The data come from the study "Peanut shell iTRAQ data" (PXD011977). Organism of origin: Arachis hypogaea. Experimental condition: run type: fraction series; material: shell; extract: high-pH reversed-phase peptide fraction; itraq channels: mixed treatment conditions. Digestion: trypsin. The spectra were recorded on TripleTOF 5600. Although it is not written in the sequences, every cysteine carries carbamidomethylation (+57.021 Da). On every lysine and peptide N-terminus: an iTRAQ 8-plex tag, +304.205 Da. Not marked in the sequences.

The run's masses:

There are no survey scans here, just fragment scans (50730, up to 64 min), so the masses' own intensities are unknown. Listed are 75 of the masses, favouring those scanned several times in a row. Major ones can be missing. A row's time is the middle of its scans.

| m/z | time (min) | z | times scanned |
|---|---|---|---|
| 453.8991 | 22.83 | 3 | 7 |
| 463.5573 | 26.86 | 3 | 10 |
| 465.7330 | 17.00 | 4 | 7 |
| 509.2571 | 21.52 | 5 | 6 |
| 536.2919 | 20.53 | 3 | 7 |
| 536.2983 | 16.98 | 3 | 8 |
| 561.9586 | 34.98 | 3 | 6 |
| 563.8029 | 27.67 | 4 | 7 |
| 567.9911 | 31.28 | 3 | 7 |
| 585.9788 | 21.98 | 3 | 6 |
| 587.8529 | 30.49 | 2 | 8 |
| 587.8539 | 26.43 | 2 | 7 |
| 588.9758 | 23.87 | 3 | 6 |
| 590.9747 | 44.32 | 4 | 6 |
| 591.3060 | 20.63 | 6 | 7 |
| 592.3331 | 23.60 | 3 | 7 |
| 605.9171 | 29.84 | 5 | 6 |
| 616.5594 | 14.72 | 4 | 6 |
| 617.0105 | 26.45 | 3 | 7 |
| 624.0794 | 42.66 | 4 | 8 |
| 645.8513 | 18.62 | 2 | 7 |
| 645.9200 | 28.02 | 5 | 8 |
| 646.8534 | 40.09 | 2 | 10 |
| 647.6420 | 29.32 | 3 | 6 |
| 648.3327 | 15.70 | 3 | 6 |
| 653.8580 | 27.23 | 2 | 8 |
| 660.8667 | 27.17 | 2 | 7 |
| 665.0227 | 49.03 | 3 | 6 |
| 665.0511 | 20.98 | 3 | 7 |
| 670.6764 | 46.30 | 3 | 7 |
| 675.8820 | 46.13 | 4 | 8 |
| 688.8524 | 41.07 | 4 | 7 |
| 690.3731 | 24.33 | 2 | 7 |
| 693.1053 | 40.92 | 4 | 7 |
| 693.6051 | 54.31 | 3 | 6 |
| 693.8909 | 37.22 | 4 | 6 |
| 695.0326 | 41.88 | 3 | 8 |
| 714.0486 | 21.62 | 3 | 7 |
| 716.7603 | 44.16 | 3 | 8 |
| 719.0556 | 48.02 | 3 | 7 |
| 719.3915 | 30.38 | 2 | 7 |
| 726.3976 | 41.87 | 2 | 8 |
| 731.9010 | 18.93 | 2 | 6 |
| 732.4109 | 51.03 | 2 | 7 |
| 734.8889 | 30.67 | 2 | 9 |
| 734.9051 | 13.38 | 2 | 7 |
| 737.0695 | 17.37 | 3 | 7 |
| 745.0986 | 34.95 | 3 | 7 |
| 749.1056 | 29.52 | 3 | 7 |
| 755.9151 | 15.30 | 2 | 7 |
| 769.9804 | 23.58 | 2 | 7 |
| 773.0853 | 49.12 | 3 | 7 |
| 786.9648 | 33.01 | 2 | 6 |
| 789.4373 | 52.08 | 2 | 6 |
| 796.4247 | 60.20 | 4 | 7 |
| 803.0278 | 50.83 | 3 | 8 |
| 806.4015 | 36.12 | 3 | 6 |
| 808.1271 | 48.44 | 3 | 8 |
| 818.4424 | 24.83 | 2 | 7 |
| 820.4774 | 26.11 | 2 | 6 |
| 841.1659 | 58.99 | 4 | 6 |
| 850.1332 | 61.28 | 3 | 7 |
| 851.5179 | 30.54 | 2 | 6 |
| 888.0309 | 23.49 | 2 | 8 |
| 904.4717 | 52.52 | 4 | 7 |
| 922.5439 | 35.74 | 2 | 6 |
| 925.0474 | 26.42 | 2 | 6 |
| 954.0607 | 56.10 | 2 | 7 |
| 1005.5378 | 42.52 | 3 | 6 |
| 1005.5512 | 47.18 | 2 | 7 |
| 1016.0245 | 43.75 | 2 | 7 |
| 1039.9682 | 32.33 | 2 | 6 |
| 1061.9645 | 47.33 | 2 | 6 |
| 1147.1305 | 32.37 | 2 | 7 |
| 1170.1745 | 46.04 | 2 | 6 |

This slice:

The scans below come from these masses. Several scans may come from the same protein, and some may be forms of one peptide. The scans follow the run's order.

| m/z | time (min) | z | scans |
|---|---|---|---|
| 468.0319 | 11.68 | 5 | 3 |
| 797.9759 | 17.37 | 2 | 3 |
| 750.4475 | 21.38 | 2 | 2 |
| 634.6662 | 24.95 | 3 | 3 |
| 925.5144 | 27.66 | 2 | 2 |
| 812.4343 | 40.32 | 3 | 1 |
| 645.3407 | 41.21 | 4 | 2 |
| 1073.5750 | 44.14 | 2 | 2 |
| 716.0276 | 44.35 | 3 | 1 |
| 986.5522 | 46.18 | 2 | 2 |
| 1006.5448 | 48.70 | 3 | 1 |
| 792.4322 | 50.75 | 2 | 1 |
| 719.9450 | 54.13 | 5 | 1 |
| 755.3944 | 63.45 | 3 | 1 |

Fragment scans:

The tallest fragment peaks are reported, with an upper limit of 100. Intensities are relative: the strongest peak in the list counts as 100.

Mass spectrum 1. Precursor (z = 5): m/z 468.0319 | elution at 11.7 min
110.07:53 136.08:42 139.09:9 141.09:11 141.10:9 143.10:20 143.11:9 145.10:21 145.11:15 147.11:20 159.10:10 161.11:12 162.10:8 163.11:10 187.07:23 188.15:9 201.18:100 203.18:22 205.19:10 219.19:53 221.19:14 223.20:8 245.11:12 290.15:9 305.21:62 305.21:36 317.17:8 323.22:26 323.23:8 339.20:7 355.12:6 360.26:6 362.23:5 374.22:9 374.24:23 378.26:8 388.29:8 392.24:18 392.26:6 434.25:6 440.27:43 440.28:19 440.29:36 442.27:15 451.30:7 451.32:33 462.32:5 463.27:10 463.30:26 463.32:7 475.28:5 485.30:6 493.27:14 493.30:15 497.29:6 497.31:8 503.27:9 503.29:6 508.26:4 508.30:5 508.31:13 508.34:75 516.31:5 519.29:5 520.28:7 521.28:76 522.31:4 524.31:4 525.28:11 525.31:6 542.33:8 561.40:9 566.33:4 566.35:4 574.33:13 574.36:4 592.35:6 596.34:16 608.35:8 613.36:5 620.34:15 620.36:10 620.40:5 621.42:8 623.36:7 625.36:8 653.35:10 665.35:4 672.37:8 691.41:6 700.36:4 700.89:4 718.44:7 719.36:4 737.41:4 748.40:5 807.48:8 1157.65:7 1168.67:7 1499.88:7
Peptide call: no reliable match

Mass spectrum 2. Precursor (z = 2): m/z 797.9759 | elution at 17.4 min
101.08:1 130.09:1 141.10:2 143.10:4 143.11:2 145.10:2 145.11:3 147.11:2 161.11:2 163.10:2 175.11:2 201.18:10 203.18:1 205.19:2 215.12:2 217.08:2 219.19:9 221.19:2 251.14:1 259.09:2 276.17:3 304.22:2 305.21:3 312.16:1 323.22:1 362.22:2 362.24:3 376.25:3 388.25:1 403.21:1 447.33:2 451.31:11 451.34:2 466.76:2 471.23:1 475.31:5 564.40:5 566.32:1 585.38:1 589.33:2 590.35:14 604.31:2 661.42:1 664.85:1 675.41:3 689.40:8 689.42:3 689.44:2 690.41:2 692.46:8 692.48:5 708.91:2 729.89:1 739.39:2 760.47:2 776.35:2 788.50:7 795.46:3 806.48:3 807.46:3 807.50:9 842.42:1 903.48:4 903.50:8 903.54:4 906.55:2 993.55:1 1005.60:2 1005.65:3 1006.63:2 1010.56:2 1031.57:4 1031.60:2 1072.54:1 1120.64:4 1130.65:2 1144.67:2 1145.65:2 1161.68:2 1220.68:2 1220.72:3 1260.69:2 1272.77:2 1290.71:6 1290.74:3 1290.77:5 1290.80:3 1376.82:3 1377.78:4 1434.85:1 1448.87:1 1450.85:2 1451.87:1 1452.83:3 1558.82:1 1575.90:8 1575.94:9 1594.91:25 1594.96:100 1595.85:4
Peptide call: GLDVVN[+0.9840]QIK [high]
Protein: peroxidase (Ahy_A04g020868, A0A445DIV1)
Identified fragments:
b1 362.24
a2 447.33
y1 451.31
b2 475.31
y2 564.40
b3 590.35
a4 661.42
b4 689.42
y3 692.46
y4 807.50
b6 903.50
y5 906.55
b7 1031.57
y7 1120.64
b8 1144.67
prec 1594.96

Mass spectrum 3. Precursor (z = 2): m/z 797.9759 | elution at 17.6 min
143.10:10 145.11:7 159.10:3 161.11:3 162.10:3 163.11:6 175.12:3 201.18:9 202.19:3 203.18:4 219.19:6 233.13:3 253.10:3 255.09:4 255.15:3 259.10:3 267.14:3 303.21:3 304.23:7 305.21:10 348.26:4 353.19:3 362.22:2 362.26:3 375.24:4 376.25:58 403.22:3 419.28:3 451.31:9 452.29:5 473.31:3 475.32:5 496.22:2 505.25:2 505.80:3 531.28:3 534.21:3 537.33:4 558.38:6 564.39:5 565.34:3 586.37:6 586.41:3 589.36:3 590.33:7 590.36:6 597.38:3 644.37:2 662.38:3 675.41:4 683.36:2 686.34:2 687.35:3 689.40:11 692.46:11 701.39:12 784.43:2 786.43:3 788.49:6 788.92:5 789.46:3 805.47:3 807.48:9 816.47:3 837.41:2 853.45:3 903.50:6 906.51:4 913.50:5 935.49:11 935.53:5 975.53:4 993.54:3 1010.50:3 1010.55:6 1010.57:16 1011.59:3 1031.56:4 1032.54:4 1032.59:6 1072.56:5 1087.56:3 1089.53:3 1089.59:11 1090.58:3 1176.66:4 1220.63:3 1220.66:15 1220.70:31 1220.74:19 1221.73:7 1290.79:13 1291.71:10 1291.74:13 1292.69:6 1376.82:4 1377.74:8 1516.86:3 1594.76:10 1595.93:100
The same precursor as scan 2 and at about the same time. The peaks in common include that scan's b2, b6, b7, y1, y2, y3 and y4.
Peptide call: GLDVVN[+0.9840]QIK [medium]
Protein: peroxidase (Ahy_A04g020868, A0A445DIV1), if the peptide is right
Identified fragments:
tag ion 305.21
y1 451.31
b2 475.32
y2 564.39
b4 689.40
y3 692.46
prec-NH3++ 789.46
y4 807.48
b6 903.50
b7 1031.56

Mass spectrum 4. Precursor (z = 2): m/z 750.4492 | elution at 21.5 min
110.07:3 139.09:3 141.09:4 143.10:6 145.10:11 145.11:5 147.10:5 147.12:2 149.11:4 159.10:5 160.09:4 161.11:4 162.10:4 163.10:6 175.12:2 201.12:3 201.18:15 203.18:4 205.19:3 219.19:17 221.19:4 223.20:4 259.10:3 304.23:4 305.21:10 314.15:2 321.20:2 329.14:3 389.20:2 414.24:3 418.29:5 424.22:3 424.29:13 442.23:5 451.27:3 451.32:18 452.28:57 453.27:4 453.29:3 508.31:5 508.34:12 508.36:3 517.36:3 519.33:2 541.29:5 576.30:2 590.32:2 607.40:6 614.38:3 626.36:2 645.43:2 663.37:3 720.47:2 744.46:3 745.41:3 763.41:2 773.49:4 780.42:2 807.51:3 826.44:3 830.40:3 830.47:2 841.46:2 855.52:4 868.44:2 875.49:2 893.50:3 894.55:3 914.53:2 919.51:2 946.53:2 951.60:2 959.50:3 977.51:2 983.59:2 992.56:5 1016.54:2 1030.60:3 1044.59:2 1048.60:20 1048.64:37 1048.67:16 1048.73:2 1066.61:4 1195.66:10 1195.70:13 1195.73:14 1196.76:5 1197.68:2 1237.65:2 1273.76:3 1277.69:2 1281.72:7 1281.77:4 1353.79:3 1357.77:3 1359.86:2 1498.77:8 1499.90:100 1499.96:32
Peptide call: FPGSSLVGK [high]
Protein: isoleucine--tRNA ligase (Ahy_A05g024756, A0A445D7A9)
Identified fragments:
int PGSS 329.14
a1 424.29
int PGSSL 442.23
y1 451.32
b1 452.28
y2 508.34
y3 607.40
b5 780.42
y5 807.51
b6-H2O 875.49
b6 893.50
y6 894.55
b7 992.56
y8-H2O 1030.60
y8 1048.64
prec 1499.90

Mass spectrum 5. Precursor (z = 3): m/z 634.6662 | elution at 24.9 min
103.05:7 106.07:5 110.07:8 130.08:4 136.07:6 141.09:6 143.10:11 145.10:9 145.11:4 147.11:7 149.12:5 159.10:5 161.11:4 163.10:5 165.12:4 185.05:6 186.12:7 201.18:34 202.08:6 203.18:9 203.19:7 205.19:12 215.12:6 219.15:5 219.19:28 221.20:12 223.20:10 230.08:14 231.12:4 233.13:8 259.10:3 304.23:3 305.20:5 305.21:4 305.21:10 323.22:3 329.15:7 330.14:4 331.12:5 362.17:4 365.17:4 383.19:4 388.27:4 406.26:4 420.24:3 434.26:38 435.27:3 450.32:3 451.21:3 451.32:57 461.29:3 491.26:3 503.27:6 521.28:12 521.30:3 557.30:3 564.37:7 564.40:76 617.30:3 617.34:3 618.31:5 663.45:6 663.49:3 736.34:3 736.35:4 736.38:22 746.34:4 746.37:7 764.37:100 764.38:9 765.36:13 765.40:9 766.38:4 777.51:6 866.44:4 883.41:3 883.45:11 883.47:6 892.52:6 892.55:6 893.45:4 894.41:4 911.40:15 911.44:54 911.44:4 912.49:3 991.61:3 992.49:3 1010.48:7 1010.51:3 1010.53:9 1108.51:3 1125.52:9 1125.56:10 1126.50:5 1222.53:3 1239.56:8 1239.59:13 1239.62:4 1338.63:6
Peptide call: unidentified

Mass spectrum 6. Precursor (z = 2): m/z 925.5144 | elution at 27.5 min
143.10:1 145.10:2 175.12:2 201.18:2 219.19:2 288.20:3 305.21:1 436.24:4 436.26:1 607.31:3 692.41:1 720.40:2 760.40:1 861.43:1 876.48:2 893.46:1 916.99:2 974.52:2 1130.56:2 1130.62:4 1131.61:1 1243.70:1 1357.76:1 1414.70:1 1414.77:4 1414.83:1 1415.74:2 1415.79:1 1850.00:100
Peptide call: MGNIGVLTGTQGEIR [high]
Protein: peroxidase (Ahy_A04g020868, A0A445DIV1)
Identified fragments:
y1 175.12
y2 288.20
tag ion 305.21
b1 436.24
b3 607.31
a4 692.41
b4 720.40
y7 760.40
y8 861.43
b6 876.48
prec-NH3++ 916.99
y9 974.52
y11 1130.62
y12 1243.70
y13 1357.76
y14 1414.77
b12-H2O 1415.74

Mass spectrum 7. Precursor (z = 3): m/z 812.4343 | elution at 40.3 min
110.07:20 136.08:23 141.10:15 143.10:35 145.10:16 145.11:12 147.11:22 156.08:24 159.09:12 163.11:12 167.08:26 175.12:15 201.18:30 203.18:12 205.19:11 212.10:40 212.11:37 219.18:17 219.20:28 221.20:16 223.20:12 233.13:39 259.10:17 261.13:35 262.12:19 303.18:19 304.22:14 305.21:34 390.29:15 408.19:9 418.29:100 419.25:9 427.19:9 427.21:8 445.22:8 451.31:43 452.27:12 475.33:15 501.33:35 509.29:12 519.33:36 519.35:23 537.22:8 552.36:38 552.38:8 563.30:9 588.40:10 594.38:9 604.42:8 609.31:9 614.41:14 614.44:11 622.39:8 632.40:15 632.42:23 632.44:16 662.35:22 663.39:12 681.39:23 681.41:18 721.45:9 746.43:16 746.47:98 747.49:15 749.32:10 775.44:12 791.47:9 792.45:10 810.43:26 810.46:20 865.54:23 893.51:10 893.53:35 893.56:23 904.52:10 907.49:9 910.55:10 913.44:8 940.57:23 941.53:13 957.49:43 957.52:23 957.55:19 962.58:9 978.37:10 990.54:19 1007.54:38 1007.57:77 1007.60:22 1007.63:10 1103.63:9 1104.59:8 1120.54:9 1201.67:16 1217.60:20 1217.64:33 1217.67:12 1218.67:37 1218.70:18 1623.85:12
Peptide call: ITLNFNPNPYFEETK [high]
Protein: Uncharacterized protein (Ahy_A01g000080, A0A445EJD7)
Identified fragments:
imm(Y) 136.08
tag ion 305.21
a1 390.29
int PYF 408.19
b1 418.29
y1 451.31
b2-H2O 501.33
b2 519.35
y2 552.36
a3 604.42
y7++ 609.31
b3-H2O 614.41
b3 632.42
y3-H2O 663.39
y3 681.41
b4 746.47
y4-H2O 792.45
y4 810.46
a5 865.54
b5 893.53
y5 957.52
b6-NH3 990.54
b6 1007.57
b8-NH3 1201.67
y7 1217.64
b8 1218.67

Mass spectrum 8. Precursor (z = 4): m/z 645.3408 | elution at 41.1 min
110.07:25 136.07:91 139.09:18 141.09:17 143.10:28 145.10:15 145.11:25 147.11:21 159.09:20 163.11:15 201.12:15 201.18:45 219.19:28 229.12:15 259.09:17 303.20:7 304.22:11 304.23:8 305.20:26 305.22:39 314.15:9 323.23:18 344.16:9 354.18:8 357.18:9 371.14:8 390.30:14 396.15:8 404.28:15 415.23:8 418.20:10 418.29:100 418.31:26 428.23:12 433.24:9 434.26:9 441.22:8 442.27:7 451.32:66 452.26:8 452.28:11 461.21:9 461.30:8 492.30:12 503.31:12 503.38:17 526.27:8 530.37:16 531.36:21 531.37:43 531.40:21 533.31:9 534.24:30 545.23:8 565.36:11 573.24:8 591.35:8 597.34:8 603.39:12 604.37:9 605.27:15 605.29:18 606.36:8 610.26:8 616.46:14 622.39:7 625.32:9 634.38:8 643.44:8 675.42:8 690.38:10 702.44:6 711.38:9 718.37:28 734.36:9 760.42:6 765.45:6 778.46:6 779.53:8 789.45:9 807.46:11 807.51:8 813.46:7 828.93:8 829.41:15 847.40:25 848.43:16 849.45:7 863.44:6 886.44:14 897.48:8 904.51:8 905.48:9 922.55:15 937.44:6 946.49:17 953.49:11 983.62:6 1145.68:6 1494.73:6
Peptide call: LLLYDYDKVELANMNR [high]
Protein: Ubiquitin-like modifier-activating enzyme 5 (Ahy_A09g046722, A0A445BQT6)
Identified fragments:
imm(Y) 136.07
a1 390.30
b1 418.29
a2 503.38
b2 531.37
y4 534.24
y5 605.29
a3 616.46
y6 718.37
a4 779.53
b4 807.51
y11++ 828.93
y7-H2O 829.41
y7 847.40
y12++ 886.44
b5 922.55
y8 946.49

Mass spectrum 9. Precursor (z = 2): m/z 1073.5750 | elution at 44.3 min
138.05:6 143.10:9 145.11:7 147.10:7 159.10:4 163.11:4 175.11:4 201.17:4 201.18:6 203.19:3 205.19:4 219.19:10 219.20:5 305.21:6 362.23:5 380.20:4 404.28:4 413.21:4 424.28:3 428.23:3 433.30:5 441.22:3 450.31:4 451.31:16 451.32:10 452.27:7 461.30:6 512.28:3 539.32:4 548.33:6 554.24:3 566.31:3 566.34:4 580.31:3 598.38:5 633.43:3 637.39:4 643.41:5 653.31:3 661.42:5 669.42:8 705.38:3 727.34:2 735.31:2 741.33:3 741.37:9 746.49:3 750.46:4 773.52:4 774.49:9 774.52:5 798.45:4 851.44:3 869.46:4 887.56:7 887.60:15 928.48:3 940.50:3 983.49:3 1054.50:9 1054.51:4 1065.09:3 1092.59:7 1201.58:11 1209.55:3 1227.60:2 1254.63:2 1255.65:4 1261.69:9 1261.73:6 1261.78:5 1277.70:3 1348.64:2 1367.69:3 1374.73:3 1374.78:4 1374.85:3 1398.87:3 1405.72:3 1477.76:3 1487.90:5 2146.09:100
Peptide call: FSSDQNAFFEAFK [high]
Protein: peroxidase (Ahy_A04g020868, A0A445DIV1)
Identified fragments:
tag ion 305.21
a1 424.28
y1-H2O 433.30
y1 451.32
b1 452.27
b2 539.32
y2 598.38
y3 669.42
b4 741.37
b6 983.49
b7 1054.51
y6 1092.59
b8 1201.58
y8 1277.70
b9 1348.64
y9 1405.72
prec 2146.09

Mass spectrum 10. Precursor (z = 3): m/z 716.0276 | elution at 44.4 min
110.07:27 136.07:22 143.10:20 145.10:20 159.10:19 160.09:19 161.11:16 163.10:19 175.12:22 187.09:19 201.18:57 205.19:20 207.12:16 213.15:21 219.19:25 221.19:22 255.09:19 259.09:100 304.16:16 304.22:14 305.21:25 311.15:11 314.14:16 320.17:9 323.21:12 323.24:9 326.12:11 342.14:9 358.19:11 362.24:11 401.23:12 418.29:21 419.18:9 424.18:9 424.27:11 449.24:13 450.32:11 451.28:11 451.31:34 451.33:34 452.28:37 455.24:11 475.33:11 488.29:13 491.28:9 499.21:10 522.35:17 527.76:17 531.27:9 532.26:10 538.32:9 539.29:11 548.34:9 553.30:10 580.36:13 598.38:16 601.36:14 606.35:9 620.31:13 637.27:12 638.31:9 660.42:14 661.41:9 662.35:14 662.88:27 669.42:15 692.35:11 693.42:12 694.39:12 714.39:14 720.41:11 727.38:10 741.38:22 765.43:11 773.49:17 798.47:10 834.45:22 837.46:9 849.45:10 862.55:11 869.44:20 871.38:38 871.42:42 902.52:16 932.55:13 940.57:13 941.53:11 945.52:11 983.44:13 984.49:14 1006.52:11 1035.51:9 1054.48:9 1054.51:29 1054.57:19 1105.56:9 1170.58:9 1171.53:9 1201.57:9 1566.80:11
The same neutral mass as scan 9, in a different charge state and at about the same time. The peaks in common include that scan's b1, b4, b7, b8, y2 and y3.
Peptide call: FSSDQNAFFEAFK [fairly high]
Protein: peroxidase (Ahy_A04g020868, A0A445DIV1)
Identified fragments:
tag ion 305.21
y1 451.31
b1 452.28
y2 598.38
y3 669.42
b4 741.38
y4 798.47
b5 869.44
y5 945.52
b7 1054.51
b8 1201.57

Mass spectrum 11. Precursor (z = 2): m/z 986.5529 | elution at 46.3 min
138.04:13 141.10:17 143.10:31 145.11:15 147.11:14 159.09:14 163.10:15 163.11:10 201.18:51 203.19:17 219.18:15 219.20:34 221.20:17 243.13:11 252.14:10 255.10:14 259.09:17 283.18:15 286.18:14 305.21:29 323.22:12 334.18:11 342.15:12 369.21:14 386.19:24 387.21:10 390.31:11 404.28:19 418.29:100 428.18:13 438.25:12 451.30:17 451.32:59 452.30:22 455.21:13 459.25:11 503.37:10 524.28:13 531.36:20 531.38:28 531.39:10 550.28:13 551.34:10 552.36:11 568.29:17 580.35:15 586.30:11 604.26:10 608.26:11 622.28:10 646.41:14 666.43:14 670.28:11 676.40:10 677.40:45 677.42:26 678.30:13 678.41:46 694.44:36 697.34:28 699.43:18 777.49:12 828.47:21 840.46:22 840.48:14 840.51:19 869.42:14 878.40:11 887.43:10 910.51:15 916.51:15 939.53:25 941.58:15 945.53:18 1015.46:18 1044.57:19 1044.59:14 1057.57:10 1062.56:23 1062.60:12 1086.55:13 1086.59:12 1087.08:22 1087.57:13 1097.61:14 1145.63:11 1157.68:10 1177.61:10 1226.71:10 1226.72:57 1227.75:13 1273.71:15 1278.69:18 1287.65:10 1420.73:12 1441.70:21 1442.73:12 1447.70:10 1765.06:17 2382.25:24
Peptide call: LLYTDFSEFTK [high]
Protein: cytokinin dehydrogenase (Ahy_A01g001621, A0A445ENX5)
Identified fragments:
tag ion 305.21
a1 390.31
b1 418.29
y1 451.32
a2 503.37
b2 531.38
y2 552.36
a3 666.43
b3 694.44
y3 699.43
b4-H2O 777.49
y4 828.47
b5 910.51
y6-H2O 1044.57
b6 1057.57
y6 1062.56
y7 1177.61
b9 1420.73
y9 1441.70

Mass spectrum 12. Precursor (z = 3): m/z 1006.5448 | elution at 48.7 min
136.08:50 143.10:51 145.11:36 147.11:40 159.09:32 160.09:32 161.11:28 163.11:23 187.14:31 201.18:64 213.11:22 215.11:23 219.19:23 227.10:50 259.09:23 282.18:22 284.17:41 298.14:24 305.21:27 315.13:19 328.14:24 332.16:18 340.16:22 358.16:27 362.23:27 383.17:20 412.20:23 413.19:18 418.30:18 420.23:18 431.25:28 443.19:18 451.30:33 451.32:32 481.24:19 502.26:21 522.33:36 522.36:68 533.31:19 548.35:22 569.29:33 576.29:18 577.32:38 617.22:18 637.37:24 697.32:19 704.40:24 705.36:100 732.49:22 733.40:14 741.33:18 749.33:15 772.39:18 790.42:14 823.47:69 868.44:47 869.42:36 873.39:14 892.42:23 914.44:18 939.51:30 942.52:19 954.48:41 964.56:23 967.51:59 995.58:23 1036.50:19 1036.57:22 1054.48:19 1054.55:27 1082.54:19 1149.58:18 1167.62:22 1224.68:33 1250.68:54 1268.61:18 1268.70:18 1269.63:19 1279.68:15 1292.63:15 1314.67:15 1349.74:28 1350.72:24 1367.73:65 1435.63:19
Peptide call: GSQQYVSLTVPELTQQMWDAK [high]
Protein: Tubulin beta chain (Ahy_B06g079820, A0A444YG88)
Identified fragments:
imm(Y) 136.08
imm(W) 159.09
tag ion 305.21
b1 362.23
b2-H2O 431.25
y1 451.32
y2 522.36
int PELTQ 569.29
b3 577.32
y3 637.37
y4 823.47
b5 868.44
a6 939.51
y5 954.48
b6 967.51
b7 1054.55
y6 1082.54
b8 1167.62
b9-H2O 1250.68
b9 1268.70
b10-H2O 1349.74
b10-NH3 1350.72
b10 1367.73

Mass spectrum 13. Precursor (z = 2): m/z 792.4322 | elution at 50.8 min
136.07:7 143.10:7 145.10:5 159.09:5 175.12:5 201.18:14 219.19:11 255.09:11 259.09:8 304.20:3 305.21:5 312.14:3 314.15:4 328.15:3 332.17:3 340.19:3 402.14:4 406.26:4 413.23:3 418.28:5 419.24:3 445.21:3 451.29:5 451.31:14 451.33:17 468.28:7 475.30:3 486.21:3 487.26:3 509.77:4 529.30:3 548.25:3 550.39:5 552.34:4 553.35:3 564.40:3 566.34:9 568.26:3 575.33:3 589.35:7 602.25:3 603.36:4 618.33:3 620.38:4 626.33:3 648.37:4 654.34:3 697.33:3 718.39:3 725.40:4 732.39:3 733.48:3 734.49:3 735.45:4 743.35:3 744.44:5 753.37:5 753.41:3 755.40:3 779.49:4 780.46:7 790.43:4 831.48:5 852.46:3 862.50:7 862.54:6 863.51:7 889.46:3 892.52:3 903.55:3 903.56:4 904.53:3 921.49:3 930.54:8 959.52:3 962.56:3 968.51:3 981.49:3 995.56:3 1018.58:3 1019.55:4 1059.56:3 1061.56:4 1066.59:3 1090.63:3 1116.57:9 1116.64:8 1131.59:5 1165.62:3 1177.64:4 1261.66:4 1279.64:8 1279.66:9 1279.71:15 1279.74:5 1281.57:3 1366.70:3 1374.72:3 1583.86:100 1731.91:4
Peptide call: YGEVIEAVIMR [fairly high]
Protein: RRM domain-containing protein (Ahy_A01g004637, A0A445EWP2)
Identified fragments:
imm(Y) 136.07
y1 175.12
tag ion 305.21
y3 419.24
b1 468.28
y5 589.35
b3 654.34
y6 718.39
b4 753.41
y7 831.48
y8 930.54
b7 1066.59
b8 1165.62

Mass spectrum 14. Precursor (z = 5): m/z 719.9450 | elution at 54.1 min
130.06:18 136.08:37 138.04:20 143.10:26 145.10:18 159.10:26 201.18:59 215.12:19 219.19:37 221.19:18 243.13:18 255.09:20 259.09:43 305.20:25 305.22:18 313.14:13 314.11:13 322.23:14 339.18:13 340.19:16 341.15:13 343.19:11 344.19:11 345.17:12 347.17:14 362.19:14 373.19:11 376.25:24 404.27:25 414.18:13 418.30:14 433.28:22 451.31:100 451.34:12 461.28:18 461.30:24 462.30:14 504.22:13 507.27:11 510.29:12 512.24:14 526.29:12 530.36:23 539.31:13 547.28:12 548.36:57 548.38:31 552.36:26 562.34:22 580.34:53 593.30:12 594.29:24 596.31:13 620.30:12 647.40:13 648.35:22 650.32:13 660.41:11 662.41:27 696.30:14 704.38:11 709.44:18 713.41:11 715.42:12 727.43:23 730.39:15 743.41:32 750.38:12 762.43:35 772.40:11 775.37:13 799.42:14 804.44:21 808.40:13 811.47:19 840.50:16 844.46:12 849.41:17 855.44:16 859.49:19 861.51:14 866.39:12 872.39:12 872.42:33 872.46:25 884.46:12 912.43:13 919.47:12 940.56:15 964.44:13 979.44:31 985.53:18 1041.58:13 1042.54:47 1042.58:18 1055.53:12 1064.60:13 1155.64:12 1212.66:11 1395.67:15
Peptide call: AGFYEIGIGAGLESMSTNAMGWDGDVNPK [fairly high]
Protein: acetyl-CoA C-acyltransferase (PKT, A0A0R4UXQ1)
Identified fragments:
imm(Y) 136.08
b1 376.25
b2 433.28
y1 451.31
y2 548.36
b3-H2O 562.34
b3 580.34
y3 662.41
b4 743.41
y5-NH3 859.49
b5 872.46
b6 985.53
b7 1042.54
b8 1155.64
b9 1212.66

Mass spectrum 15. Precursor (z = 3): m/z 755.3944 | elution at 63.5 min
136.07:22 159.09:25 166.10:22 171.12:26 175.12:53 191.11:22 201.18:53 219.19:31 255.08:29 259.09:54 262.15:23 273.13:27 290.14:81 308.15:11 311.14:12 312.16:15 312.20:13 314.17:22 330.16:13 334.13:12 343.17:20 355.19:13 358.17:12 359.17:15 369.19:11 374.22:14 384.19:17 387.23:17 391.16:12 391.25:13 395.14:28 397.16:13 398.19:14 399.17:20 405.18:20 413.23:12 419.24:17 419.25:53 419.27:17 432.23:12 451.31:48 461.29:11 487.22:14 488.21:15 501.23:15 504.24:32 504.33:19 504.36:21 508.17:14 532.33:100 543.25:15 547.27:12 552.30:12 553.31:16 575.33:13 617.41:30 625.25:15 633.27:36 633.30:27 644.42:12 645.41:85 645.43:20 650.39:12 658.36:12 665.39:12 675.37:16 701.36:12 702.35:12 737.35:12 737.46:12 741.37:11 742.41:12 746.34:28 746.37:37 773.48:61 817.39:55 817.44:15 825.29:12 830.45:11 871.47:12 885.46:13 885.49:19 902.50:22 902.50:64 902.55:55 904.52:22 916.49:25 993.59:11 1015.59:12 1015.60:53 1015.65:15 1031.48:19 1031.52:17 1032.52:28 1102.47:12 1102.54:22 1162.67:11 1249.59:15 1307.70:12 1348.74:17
Peptide call: NLLQELFADVALEVDDR [high]
Protein: Uncharacterized protein (Ahy_B03g068406, A0A445A9M2)
Identified fragments:
y1 175.12
y2 290.14
y3 405.18
b1 419.25
y4-NH3 487.22
y4 504.24
b2 532.33
y10-NH3++ 543.25
y5 633.27
b3 645.43
y13-H2O++ 737.35
y6 746.37
b4 773.48
y7 817.39
b5-NH3 885.49
b6 1015.60
y9 1031.52
y10 1102.54
b7 1162.67
y11 1249.59
b9 1348.74

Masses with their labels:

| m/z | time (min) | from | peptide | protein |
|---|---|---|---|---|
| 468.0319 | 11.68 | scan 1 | unknown | - |
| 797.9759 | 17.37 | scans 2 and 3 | GLDVVN[+0.9840]QIK | peroxidase (A0A445DIV1) |
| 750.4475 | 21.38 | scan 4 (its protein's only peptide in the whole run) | FPGSSLVGK | isoleucine--tRNA ligase (A0A445D7A9) (rests on one peptide) |
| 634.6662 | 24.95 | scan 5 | unknown | - |
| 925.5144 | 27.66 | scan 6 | MGNIGVLTGTQGEIR | peroxidase (A0A445DIV1) |
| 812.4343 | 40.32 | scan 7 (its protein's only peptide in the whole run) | ITLNFNPNPYFEETK | Uncharacterized protein (A0A445EJD7) (rests on one peptide) |
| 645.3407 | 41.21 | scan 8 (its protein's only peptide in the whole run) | LLLYDYDKVELANMNR | Ubiquitin-like modifier-activating enzyme 5 (A0A445BQT6) (rests on one peptide) |
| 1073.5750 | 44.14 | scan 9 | FSSDQNAFFEAFK | peroxidase (A0A445DIV1) |
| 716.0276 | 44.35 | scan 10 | FSSDQNAFFEAFK | peroxidase (A0A445DIV1) |
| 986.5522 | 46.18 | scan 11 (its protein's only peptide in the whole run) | LLYTDFSEFTK | cytokinin dehydrogenase (A0A445ENX5) (rests on one peptide) |
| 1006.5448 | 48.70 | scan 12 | GSQQYVSLTVPELTQQMWDAK | Tubulin beta chain (A0A444YG88) |
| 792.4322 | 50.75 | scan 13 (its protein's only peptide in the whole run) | YGEVIEAVIMR | RRM domain-containing protein (A0A445EWP2) (rests on one peptide) |
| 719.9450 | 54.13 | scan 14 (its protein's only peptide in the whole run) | AGFYEIGIGAGLESMSTNAMGWDGDVNPK | PKT (rests on one peptide) |
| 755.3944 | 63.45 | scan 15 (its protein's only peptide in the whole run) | NLLQELFADVALEVDDR | Uncharacterized protein (A0A445A9M2) (rests on one peptide) |

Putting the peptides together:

- Scans 2, 6, 9 and 10: 3 peptides of peroxidase (Ahy_A04g020868, A0A445DIV1). These scans cover residues 104-112, 291-303 and 309-323 of its 1189 residues. Scan 3 may belong here too.